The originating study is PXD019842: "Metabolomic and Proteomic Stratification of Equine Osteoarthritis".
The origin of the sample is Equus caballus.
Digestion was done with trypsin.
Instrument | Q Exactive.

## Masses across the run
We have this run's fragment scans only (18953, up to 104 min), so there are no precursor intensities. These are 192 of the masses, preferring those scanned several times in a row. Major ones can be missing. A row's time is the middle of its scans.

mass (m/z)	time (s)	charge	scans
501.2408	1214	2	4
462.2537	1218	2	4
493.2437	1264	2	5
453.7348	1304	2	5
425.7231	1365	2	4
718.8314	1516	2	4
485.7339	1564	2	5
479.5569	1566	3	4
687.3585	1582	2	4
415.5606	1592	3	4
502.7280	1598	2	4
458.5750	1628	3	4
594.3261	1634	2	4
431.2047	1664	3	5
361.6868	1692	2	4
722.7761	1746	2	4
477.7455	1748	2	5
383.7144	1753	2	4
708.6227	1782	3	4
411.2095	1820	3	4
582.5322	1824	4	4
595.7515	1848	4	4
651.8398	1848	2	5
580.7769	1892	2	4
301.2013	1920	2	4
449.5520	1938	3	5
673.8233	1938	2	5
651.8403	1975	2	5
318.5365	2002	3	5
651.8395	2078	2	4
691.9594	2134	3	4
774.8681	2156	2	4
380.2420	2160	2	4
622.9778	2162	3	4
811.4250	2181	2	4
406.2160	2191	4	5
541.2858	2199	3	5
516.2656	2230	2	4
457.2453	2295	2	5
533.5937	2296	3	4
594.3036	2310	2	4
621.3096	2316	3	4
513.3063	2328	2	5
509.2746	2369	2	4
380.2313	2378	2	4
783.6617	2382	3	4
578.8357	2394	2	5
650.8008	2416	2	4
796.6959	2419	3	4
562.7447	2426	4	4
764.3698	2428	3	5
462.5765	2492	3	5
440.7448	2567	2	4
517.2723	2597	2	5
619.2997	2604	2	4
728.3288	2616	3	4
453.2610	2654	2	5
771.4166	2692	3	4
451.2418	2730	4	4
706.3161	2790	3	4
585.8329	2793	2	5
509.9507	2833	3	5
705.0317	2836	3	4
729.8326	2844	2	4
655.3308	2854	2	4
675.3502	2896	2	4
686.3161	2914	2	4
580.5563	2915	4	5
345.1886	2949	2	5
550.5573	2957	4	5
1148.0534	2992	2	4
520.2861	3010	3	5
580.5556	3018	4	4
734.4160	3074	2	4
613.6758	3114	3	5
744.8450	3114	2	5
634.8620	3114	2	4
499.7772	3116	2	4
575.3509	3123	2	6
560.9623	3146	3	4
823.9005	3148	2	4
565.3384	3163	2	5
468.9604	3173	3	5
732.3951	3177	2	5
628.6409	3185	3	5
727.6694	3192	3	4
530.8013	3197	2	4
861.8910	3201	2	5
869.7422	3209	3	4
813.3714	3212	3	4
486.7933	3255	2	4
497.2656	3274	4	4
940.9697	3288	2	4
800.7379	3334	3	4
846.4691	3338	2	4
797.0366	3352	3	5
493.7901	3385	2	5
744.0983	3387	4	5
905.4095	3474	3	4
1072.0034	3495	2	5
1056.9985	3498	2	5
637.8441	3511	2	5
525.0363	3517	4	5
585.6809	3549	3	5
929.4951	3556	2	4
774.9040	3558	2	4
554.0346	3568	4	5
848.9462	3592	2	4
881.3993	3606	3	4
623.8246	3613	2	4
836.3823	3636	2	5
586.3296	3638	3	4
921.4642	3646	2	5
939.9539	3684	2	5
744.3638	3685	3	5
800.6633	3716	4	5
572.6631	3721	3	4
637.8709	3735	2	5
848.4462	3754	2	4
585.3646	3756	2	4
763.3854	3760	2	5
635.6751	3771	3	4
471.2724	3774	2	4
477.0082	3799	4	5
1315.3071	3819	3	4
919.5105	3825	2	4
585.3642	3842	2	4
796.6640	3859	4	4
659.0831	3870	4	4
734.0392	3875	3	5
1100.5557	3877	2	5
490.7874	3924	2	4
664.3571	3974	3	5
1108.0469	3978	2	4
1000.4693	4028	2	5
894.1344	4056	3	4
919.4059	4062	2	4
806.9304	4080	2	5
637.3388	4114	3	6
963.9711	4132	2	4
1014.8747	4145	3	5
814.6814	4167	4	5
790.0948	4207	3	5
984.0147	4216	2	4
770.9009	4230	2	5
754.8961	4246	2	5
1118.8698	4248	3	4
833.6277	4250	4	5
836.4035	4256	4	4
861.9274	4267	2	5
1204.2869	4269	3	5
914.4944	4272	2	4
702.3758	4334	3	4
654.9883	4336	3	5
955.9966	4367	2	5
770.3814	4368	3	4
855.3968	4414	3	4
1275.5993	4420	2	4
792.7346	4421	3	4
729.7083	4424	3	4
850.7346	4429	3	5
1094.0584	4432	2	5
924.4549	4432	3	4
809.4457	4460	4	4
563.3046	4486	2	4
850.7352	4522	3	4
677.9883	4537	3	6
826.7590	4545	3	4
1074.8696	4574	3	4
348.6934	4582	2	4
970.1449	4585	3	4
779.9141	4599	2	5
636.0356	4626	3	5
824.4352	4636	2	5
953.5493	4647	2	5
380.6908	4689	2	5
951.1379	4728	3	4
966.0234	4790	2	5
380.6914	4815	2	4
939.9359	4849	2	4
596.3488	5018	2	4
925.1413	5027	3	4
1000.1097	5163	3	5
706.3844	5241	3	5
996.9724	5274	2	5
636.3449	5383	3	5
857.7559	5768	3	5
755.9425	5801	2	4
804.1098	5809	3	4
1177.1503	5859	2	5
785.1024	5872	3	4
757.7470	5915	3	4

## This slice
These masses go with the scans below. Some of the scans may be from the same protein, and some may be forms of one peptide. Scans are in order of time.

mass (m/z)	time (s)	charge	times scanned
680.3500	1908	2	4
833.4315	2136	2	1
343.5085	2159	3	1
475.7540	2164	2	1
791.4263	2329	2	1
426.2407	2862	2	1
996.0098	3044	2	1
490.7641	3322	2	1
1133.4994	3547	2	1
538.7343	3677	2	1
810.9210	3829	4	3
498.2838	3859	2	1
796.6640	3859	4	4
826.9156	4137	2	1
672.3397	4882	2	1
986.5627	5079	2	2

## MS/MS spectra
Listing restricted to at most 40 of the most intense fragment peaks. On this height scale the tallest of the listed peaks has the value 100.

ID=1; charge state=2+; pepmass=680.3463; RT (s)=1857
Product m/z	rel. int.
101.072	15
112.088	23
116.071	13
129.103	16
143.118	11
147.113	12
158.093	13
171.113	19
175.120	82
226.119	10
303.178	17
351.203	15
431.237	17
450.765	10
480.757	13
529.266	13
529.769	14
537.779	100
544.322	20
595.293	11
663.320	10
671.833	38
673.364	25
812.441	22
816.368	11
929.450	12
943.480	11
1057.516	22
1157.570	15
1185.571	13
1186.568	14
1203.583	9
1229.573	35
Peak annotations: y1 +R at 175.120; y2 +Q at 303.178; y3 +Q at 431.237; y4 +L at 544.322; y5 +E at 673.364; y7(2+) +MR at 480.757; y8(2+) +N at 537.779; y9(2+) +D at 595.293; b2 +IG at 171.113; b7 at 816.368; b8 +L at 929.450; b9 +Q at 1057.516; b9(2+) at 529.266; b10 +Q at 1185.571; y1-NH3 at 158.093; y6-NH3 at 812.441; y7-NH3 at 943.480; y10-NH3 at 1229.573; a2 at 143.118; a10 at 1157.570; p-NH3(2+) at 671.833; imm(Q) at 101.072; imm(R-NH3) at 112.088; b9(2+) iso1 at 529.769; b10 iso1 at 1186.568
Ranked matches:
1) IGDNMRELQQR (0.99)
From: Apolipoprotein A-IV (APOA4, A0A5F5PEE6)

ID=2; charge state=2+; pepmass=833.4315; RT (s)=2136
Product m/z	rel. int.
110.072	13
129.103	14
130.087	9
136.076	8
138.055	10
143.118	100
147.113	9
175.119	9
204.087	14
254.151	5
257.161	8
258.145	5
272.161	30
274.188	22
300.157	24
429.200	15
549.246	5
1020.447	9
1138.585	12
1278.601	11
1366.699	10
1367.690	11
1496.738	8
Peak annotations: y1 +K at 147.113; y9 at 1138.585; y11 +EV at 1366.699; b2 +[Carbamidomethyl]-LE at 300.157; b3 +E at 429.200; b10 at 1278.601; y1-H2O at 129.103; y1-NH3 at 130.087; y2-H2O at 257.161; y2-NH3 at 258.145; a1 at 143.118; a2 at 272.161; imm(Y) at 136.076
Ranked matches:
1) [Carbamidomethyl]-LEEVNTYRTDLQK (0.35)
2) LE[Carbamidomethyl]EVNTYRTDLQK (0.05)
The site of the modification is ambiguous.
From: Apolipoprotein A-IV (APOA4, A0A5F5PEE6), if the peptide is right

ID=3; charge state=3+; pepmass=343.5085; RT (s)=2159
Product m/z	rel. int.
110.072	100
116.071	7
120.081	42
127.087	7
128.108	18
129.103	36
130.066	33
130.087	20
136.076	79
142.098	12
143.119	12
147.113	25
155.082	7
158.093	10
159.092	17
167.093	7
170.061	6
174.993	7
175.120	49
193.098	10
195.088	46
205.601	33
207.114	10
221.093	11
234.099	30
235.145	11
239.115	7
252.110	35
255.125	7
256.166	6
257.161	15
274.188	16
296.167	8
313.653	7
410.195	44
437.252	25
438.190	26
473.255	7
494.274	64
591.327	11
Peak annotations: y1 +R at 175.120; y2 +V at 274.188; y3 +Y at 437.252; y4 +G at 494.274; y5 +P at 591.327; y5(2+) at 296.167; b2 +HG at 195.088; b3 +G at 252.110; b4 +W at 438.190; y1-NH3 at 158.093; y2-NH3 at 257.161; b3-H2O at 234.099; a2 at 167.093; a4 at 410.195; internal PG-CO at 127.087; internal PG at 155.082; internal GY-CO at 193.098; internal GY at 221.093; imm(H) at 110.072; imm(Y) at 136.076; imm(W) at 159.092
Ranked matches:
1) HGGWPGYVR (0.99)
From: Heat shock protein beta-1 (HSPB1, A0A3Q2GTN6)

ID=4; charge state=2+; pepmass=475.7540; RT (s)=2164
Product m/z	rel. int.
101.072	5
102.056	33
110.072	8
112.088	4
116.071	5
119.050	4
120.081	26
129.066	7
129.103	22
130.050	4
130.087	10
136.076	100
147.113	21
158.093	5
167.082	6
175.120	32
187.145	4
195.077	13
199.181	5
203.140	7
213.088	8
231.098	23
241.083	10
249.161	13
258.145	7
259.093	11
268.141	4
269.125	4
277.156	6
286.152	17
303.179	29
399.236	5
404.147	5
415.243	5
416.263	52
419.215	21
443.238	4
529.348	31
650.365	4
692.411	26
Peak annotations: y1 +R at 175.120; y2 +Q at 303.179; y3 +I at 416.263; y4 +L at 529.348; y5 +Y at 692.411; b2 +EE at 259.093; y1-NH3 at 158.093; y2-NH3 at 286.152; y3-NH3 at 399.236; b2-H2O at 241.083; b3-H2O at 404.147; a1 at 102.056; a2 at 231.098; internal YL-CO at 249.161; internal YL at 277.156; imm(Q) at 101.072; imm(R-NH3) at 112.088; imm(Y) at 136.076
Ranked matches:
1) EEYLIQR (0.99)
From: Complement factor H (CFH, F7E3H8)

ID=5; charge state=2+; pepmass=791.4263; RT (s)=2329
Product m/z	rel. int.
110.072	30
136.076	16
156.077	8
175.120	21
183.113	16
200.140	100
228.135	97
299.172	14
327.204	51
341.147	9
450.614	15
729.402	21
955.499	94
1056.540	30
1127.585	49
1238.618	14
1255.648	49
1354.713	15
Peak annotations: y1 +R at 175.120; y6 at 729.402; y8 +PE at 955.499; y9 +T at 1056.540; y10 +A at 1127.585; y11 +Q at 1255.648; y12 +V at 1354.713; b2 +NL at 228.135; b3 +V at 327.204; y11-NH3 at 1238.618; a2 at 200.140; internal VQA at 299.172; internal PEN at 341.147
Ranked matches:
1) NLVQATPENIQQAR (0.99)
From: Inter-alpha-trypsin inhibitor heavy chain H3 (ITIH3, F7AE68)

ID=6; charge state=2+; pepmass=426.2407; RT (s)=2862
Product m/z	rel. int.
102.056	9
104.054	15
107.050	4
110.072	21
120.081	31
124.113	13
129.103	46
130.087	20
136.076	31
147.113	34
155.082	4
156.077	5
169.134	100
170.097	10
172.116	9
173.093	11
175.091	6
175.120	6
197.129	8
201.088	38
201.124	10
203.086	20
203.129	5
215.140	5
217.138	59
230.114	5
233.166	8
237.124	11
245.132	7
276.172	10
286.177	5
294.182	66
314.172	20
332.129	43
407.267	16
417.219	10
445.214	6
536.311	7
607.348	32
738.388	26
Peak annotations: y1 +K at 147.113; y2 +F at 294.182; y3 +I at 407.267; y4 +E at 536.311; y5 +A at 607.348; y6 +M at 738.388; b2 +IM at 245.132; b4 +AE at 445.214; y1-H2O at 129.103; y1-NH3 at 130.087; y2-H2O at 276.172; a2 at 217.138; a4 at 417.219; internal AE-CO at 173.093; internal MA-CO at 175.091; internal AE at 201.088; internal MA at 203.086; internal AEI at 314.172; internal MAE at 332.129; imm(E) at 102.056; imm(M) at 104.054; imm(F) at 120.081
Ranked matches:
1) IMAEIFK (0.99)
From: Cathepsin B (CTSB, A0A3Q2LB56)

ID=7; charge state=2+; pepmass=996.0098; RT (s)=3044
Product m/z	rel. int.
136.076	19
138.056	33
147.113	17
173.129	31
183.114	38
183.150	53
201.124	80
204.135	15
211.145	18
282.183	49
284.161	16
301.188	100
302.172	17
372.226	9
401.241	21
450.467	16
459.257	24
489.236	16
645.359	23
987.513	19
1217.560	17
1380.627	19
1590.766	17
Peak annotations: y1 +K at 147.113; y2 +G at 204.135; y3 +P at 301.188; y4 +A at 372.226; y5 +S at 459.257; y7 +SV at 645.359; y11 at 987.513; y13 +DD at 1217.560; y14 +Y at 1380.627; y16 +PI at 1590.766; b2 +VT at 201.124; b4 +VT at 401.241; y3-NH3 at 284.161; b2-H2O at 183.114; b3-H2O at 282.183; a2 at 173.129; internal PI-CO at 183.150; internal PI at 211.145; internal TVT at 302.172; internal PIYD at 489.236; imm(Y) at 136.076
Ranked matches:
1) VTVTPIYDDGEGVSVSAPGK (0.99)
From: Collagen alpha-1(XIV) chain (COL14A1, A0A9L0RD15)

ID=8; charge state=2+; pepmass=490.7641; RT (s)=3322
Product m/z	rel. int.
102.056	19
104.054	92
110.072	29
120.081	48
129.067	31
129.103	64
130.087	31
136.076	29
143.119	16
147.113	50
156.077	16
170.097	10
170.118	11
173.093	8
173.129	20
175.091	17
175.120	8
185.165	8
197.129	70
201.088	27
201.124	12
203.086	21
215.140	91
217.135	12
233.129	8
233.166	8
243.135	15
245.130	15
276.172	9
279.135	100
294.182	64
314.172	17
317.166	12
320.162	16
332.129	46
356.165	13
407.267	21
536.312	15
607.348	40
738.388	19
Compared with scan 6, the neutral mass is about 129.05 Da heavier. Shared peaks include that scan's y1, y2, y3, y4, y5 and y6.
Peak annotations: y1 +K at 147.113; y2 +F at 294.182; y3 +I at 407.267; y4 +E at 536.312; y5 +A at 607.348; y6 +M at 738.388; b2 +EI at 243.135; y1-H2O at 129.103; y1-NH3 at 130.087; y2-H2O at 276.172; b3-H2O at 356.165; a1 at 102.056; a2 at 215.140; internal AE-CO at 173.093; internal MA-CO at 175.091; internal AE at 201.088; internal MA at 203.086; internal AEI at 314.172; internal MAE at 332.129; imm(M) at 104.054; imm(F) at 120.081
Ranked matches:
1) EIMAEIFK (0.99)
From: Cathepsin B (CTSB, A0A3Q2LB56)

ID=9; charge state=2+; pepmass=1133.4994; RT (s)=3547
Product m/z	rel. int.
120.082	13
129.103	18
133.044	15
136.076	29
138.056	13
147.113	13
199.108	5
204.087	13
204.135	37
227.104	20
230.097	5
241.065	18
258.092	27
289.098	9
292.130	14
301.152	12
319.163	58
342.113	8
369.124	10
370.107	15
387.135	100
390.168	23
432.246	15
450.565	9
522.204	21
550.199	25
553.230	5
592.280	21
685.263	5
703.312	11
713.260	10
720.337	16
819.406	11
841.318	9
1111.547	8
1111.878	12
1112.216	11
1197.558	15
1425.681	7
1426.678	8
Peak annotations: y1 +K at 147.113; y2 +G at 204.135; y3 +N[Deamidated] at 319.163; y4 +I at 432.246; y5 +C[Carbamidomethyl] at 592.280; y6 +Q at 720.337; y7 +V at 819.406; y11 at 1197.558; y13 +LD at 1425.681; b2 +C[Carbamidomethyl]P at 258.092; b3 +E at 387.135; b4 +Y at 550.199; b5 +Y at 713.260; b6 +Q at 841.318; y1-H2O at 129.103; y3-H2O at 301.152; y6-NH3 at 703.312; b3-H2O at 369.124; a1 at 133.044; a2 at 230.097; a4 at 522.204; a5 at 685.263; internal PE-CO at 199.108; internal PE at 227.104; internal QC[Carbamidomethyl] at 289.098; internal YQ at 292.130; internal PEY at 390.168; internal PEYY at 553.230; imm(F) at 120.082; imm(Y) at 136.076; y13 iso1 at 1426.678
Ranked matches:
1) C[Carbamidomethyl]PEYYQLDGSSFVQC[Carbamidomethyl]IN[Deamidated]GK (0.99)
From: Complement factor H (CFH, F7E3H8)

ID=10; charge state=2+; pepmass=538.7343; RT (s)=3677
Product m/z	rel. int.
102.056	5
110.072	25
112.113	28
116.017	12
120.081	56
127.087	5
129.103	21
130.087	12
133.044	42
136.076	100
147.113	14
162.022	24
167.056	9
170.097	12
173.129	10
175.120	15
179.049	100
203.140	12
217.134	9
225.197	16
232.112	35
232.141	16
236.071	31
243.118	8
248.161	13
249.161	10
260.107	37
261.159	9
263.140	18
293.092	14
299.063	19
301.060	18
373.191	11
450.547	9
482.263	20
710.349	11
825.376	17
Peak annotations: y1 +C[Carbamidomethyl] at 179.049; y2 +G at 236.071; y3 +G at 293.092; b2 +C[Carbamidomethyl]V at 260.107; b3 +L at 373.191; a1 at 133.044; a2 at 232.112; internal LF at 261.159; imm(F) at 120.081; imm(Y) at 136.076
Ranked matches:
1) C[Carbamidomethyl]VLFTYGGC[Carbamidomethyl] (0.98)
From: Protein AMBP (AMBP, A0A5F5PEG5)

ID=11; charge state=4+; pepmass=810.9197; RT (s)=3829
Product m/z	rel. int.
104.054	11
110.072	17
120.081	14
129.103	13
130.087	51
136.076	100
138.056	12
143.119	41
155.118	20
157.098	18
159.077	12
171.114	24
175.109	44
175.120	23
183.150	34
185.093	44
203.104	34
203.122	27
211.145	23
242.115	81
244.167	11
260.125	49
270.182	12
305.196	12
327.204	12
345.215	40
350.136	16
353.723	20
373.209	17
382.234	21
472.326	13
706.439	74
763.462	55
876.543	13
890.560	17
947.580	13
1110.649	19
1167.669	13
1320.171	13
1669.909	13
Peak annotations: no assignments
Ranked matches: no reliable match

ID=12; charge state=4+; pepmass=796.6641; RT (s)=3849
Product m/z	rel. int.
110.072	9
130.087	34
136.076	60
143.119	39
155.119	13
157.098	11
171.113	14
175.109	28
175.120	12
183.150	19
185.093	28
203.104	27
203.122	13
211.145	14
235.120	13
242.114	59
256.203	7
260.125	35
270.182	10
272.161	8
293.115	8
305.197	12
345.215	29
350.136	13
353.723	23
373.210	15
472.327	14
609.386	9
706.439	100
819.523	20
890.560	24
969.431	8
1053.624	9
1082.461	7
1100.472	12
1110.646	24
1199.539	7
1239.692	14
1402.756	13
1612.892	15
Peak annotations: y1 +R at 175.120; y4 +AIL at 472.327; y5 +H at 609.386; y5(2+) at 305.197; y6 +P at 706.439; y6(2+) at 353.723; y7 +L at 819.523; y8 +A at 890.560; y9 +Y at 1053.624; y10 +G at 1110.646; y11 +E at 1239.692; y12 +Y at 1402.756; y14 +PI at 1612.892; b2 +TT at 203.104; b3 +G at 260.125; b4 +I at 373.210; b2-H2O at 185.093; b3-H2O at 242.114; a2 at 175.109; a4 at 345.215; internal GI-CO at 143.119; internal GV at 157.098; internal GI at 171.113; internal PI-CO at 183.150; internal PI at 211.145; internal PH at 235.120; internal GIV at 270.182; internal TGI at 272.161; internal YE at 293.115; internal YEG at 350.136; imm(H) at 110.072; imm(Y) at 136.076
Ranked matches:
1) TTGIVMDSGDGVTHTVPIYEGYALPHAILR (0.90)
From: Actin, cytoplasmic 1 (ACTB, P60708)

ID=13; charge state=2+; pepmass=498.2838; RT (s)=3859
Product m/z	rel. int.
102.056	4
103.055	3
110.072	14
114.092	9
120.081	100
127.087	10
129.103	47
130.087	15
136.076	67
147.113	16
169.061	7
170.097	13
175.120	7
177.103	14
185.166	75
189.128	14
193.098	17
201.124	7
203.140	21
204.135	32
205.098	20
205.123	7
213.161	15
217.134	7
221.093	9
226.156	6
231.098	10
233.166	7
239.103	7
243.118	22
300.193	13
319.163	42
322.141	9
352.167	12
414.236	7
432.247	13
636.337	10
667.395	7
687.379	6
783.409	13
Peak annotations: y1 +K at 147.113; y2 +G at 204.135; y3 +N[Deamidated] at 319.163; y4 +L at 432.247; y6 +GF at 636.337; y7 +F at 783.409; b2 +LV at 213.161; y1-H2O at 129.103; y1-NH3 at 130.087; y4-H2O at 414.236; a2 at 185.166; internal FG-CO at 177.103; internal FG at 205.098; internal FGF at 352.167; imm(F) at 120.081
Ranked matches:
1) LVFGFLN[Deamidated]GK (0.99)
From: Purine nucleoside phosphorylase (LOC100072592, F7AZD1)

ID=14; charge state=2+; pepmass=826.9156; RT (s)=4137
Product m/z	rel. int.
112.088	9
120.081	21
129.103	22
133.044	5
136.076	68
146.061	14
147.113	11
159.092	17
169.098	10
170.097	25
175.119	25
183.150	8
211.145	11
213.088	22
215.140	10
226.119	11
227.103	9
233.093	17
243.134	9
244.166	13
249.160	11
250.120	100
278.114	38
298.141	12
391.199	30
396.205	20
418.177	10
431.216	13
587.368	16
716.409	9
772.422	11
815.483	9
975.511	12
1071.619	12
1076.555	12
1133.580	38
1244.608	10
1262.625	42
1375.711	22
Peak annotations: y1 +R at 175.119; y4 +WLL at 587.368; y5 +E at 716.409; y6 +V at 815.483; y7 +C[Carbamidomethyl] at 975.511; y8 +T at 1076.555; y9 +G at 1133.580; y10 +E at 1262.625; y11 +L at 1375.711; b2 +NY at 278.114; b3 +L at 391.199; y10-H2O at 1244.608; a2 at 250.120; internal LE-CO at 215.140; internal LE at 243.134; internal GTC[Carbamidomethyl]V at 418.177; imm(R-NH3) at 112.088; imm(C(cam)) at 133.044; imm(Y) at 136.076; imm(W) at 159.092
Ranked matches:
1) NYLEGTC[Carbamidomethyl]VEWLLR (0.99)
From: Ig-like domain-containing protein (A0A3Q2HJE2)

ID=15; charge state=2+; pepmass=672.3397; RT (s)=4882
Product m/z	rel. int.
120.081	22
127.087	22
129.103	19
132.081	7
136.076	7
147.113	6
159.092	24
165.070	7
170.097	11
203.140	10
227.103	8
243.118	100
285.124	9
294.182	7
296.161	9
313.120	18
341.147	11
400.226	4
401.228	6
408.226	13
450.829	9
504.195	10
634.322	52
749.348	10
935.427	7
Peak annotations: y1 +K at 147.113; y2 +F at 294.182; y3 +N at 408.226; y5 +PE at 634.322; y6 +D at 749.348; y7 +W at 935.427; b3 +[Gln->pyro-Glu]-QLA at 296.161; y1-H2O at 129.103; internal PEN at 341.147; imm(F) at 120.081; imm(W) at 159.092
Ranked matches:
1) [Gln->pyro-Glu]-QLALWDPENFK (0.99)
From: Coronin (CORO1B, F7CVF5)

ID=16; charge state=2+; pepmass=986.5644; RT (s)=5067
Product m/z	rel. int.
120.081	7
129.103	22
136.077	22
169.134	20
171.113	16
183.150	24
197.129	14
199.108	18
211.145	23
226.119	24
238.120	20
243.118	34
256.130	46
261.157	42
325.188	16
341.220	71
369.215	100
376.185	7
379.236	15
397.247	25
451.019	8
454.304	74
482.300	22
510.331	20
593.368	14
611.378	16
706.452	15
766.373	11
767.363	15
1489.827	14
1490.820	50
Peak annotations: y2 +NK at 261.157; y3 +N[Deamidated] at 376.185; y6 +YLD at 767.363; y13 at 1490.820; b2 +LP at 211.145; b4 +TG at 369.215; b5 +L at 482.300; y1-H2O at 129.103; a2 at 183.150; a4 at 341.220; a5 at 454.304; internal PTG-H2O at 238.120; internal PTG at 256.130; internal LPVS at 397.247; internal PVSLL at 510.331; internal PVSLLT at 611.378; imm(Y) at 136.077
Ranked matches:
1) LPTGLPVSLLTLYLDN[Deamidated]NK (0.80)
From: Lumican (LUM, A0A9L0T021), if the peptide is right

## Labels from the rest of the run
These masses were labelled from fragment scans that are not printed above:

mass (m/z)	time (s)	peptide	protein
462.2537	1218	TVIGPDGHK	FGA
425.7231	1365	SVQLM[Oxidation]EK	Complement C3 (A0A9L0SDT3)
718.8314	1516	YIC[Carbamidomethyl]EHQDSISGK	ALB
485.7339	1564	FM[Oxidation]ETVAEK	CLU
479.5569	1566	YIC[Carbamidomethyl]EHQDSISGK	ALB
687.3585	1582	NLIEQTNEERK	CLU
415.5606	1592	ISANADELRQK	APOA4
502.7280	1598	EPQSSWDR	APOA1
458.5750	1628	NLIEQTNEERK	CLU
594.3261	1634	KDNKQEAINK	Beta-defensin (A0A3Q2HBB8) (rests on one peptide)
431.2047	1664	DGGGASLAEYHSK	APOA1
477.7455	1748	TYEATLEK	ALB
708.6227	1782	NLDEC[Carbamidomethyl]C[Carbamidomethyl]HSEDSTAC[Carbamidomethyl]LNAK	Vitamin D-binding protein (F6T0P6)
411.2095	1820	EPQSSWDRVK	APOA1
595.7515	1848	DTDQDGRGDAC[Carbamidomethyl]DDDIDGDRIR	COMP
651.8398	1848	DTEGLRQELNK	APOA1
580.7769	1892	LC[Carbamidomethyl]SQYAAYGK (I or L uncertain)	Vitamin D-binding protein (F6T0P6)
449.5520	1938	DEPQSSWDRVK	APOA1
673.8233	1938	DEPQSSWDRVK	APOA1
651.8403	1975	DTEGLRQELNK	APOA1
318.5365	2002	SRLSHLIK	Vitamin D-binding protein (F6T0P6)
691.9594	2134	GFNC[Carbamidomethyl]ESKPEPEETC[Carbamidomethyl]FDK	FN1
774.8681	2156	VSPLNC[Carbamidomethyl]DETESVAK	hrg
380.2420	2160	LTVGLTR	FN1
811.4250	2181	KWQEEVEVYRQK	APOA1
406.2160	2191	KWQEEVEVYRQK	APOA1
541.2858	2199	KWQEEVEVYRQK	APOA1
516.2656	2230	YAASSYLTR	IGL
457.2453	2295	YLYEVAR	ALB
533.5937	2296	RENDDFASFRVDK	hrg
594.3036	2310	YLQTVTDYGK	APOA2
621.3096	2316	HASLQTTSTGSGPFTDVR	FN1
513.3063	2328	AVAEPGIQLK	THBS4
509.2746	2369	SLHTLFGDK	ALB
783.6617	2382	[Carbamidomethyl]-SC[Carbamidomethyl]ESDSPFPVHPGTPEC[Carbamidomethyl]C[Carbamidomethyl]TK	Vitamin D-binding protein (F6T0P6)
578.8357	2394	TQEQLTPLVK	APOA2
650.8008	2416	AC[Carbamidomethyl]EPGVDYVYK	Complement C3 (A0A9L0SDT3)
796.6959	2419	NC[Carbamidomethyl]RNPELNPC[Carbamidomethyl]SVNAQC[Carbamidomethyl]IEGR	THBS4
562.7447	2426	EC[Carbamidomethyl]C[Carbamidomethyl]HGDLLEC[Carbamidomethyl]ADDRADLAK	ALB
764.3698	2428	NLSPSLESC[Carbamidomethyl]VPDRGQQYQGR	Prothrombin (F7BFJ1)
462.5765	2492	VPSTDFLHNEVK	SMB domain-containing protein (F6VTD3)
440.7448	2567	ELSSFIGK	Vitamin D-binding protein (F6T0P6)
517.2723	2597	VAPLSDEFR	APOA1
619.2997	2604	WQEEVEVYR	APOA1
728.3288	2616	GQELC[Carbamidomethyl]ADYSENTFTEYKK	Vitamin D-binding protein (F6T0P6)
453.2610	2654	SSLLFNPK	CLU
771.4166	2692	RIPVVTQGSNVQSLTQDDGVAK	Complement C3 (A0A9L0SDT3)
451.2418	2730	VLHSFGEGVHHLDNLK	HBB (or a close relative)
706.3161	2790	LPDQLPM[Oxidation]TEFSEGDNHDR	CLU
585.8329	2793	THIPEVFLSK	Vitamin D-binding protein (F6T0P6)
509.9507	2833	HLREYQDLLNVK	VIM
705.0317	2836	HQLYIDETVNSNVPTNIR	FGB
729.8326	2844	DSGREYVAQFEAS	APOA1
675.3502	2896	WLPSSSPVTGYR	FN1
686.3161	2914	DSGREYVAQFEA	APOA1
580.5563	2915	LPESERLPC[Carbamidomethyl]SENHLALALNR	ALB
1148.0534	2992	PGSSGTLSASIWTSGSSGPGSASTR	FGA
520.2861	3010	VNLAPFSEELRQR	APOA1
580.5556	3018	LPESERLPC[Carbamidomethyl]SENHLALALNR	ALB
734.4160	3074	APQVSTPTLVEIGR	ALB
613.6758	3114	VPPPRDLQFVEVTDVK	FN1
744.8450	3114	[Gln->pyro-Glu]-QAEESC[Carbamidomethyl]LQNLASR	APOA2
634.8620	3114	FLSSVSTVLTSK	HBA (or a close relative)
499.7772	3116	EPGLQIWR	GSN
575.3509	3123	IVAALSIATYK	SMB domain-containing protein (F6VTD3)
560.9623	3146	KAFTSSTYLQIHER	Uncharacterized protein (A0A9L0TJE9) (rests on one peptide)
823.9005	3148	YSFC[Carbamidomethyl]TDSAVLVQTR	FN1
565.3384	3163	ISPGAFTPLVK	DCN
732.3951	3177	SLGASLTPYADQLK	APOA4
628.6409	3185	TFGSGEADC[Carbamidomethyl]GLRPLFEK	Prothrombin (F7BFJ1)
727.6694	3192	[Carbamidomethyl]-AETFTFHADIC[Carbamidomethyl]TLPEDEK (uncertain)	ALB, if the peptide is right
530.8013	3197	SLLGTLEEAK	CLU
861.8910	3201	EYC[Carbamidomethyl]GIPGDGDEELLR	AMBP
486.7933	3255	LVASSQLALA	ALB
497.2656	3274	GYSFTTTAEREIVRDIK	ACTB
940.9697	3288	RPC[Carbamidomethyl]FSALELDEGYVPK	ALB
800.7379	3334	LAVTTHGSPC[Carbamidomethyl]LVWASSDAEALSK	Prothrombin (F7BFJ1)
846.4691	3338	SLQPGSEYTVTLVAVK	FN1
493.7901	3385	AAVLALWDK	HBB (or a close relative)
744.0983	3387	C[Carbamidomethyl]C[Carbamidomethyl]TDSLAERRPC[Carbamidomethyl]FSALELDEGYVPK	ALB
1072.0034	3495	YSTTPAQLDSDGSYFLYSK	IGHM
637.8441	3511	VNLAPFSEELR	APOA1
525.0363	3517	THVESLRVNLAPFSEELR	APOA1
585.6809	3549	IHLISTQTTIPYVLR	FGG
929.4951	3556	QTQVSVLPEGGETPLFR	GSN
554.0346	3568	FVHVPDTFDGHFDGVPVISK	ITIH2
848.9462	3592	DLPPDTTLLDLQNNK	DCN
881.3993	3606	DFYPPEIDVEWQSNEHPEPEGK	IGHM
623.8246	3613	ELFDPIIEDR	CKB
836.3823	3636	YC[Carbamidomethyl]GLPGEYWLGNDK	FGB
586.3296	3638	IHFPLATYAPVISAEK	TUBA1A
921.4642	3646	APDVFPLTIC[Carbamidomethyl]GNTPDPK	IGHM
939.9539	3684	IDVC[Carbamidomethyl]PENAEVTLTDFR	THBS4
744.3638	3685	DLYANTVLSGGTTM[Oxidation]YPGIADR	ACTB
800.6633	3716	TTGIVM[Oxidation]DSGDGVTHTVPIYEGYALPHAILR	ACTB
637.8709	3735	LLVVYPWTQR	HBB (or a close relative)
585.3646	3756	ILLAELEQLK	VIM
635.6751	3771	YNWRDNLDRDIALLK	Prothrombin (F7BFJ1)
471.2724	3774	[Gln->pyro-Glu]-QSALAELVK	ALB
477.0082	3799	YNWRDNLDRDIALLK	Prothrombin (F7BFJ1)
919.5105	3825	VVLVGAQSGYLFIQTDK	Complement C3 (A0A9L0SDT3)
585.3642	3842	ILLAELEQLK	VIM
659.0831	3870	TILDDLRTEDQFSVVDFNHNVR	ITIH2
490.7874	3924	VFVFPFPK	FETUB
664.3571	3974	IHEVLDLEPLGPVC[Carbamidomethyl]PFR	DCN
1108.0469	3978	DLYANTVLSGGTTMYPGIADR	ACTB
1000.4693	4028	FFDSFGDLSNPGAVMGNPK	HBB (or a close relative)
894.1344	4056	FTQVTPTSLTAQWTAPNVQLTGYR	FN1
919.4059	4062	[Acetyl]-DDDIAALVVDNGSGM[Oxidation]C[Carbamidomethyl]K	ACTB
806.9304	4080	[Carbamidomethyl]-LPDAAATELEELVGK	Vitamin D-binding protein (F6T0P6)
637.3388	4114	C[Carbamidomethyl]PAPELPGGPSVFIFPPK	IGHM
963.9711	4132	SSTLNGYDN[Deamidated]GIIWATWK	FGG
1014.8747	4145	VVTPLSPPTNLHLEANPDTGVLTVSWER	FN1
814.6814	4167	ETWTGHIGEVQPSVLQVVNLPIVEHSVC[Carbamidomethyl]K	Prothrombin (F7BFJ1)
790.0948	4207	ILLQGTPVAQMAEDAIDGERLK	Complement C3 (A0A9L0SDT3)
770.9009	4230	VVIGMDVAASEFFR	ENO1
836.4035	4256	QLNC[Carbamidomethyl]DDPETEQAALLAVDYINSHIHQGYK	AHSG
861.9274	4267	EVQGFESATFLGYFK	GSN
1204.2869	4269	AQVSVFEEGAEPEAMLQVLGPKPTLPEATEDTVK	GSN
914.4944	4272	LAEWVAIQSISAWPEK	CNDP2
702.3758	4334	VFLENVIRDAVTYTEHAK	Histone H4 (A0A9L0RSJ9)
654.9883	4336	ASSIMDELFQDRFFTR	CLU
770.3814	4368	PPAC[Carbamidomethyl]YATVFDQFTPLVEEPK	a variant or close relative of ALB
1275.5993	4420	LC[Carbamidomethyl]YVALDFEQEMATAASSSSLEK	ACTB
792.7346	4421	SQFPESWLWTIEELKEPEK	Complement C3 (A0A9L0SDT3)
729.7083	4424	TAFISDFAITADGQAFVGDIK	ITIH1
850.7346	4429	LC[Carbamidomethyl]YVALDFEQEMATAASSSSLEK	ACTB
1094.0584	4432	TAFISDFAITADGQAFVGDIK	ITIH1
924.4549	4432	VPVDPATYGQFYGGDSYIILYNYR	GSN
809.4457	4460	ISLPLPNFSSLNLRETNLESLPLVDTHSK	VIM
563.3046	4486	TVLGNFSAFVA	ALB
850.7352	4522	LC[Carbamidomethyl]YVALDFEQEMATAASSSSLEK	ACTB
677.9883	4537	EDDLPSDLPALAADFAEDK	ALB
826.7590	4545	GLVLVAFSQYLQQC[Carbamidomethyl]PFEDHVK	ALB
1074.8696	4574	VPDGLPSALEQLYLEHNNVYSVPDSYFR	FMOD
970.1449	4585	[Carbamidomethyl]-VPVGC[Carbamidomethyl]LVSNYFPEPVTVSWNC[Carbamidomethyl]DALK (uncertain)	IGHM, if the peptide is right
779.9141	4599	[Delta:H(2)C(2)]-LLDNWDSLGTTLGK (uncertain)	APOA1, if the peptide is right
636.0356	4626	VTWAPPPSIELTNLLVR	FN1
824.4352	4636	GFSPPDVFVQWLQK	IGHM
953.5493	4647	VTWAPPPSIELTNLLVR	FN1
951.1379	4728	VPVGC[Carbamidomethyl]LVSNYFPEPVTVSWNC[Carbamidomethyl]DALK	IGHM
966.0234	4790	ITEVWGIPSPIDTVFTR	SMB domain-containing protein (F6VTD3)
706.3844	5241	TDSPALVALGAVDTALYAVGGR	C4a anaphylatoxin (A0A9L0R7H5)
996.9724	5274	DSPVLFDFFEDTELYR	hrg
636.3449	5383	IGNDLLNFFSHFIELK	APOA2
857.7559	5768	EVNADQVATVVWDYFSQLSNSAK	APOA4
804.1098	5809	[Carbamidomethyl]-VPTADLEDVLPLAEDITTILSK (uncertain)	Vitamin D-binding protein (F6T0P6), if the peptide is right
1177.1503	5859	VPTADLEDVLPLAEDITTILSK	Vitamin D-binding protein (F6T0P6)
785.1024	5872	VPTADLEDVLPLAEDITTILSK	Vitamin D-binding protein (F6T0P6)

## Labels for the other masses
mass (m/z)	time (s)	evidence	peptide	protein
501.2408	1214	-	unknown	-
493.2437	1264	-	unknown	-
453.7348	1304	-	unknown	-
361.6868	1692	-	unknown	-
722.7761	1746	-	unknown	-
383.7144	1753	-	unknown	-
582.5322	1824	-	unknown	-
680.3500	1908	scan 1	IGDNMRELQQR	APOA4
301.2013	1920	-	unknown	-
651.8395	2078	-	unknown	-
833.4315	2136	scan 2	[Carbamidomethyl]-LEEVNTYRTDLQK (only a guess)	APOA4, if the peptide is right
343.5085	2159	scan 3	HGGWPGYVR	HSPB1
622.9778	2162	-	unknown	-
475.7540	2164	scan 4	EEYLIQR	CFH
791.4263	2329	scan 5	NLVQATPENIQQAR	ITIH3
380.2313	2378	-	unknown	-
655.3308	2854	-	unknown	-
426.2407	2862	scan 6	IMAEIFK	CTSB
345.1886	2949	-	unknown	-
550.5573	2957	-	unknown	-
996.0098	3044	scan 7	VTVTPIYDDGEGVSVSAPGK	COL14A1
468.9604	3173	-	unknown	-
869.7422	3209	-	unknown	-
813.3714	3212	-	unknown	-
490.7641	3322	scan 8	EIMAEIFK	CTSB
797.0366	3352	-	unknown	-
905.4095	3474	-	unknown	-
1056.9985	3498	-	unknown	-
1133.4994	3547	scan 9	C[Carbamidomethyl]PEYYQLDGSSFVQC[Carbamidomethyl]IN[Deamidated]GK	CFH
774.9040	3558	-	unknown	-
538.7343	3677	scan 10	C[Carbamidomethyl]VLFTYGGC[Carbamidomethyl]	AMBP
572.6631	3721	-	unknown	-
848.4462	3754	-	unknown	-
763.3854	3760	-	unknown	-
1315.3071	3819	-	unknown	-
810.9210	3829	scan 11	unknown	-
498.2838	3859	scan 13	LVFGFLN[Deamidated]GK	Purine nucleoside phosphorylase (F7AZD1)
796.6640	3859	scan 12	TTGIVMDSGDGVTHTVPIYEGYALPHAILR	ACTB
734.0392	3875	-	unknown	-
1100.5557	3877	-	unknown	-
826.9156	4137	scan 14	NYLEGTC[Carbamidomethyl]VEWLLR	Ig-like domain-containing protein (A0A3Q2HJE2)
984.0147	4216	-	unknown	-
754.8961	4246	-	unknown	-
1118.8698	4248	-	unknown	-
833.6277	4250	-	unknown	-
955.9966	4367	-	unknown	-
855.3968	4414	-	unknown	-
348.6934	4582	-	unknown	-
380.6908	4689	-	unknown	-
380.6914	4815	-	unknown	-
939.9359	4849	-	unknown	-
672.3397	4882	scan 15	[Gln->pyro-Glu]-QLALWDPENFK	CORO1B
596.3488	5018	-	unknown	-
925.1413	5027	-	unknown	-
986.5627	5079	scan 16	LPTGLPVSLLTLYLDN[Deamidated]NK (uncertain)	LUM, if the peptide is right
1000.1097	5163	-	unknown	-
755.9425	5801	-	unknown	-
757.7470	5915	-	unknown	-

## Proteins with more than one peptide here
- Scans 4 and 9: 2 peptides of Complement factor H (CFH, F7E3H8). These scans cover residues 847-853 and 1032-1050 of its 1192 residues.
- Scans 6 and 8: 2 peptides of Cathepsin B (CTSB, A0A3Q2LB56). These scans cover residues 283-290 of its 384 residues.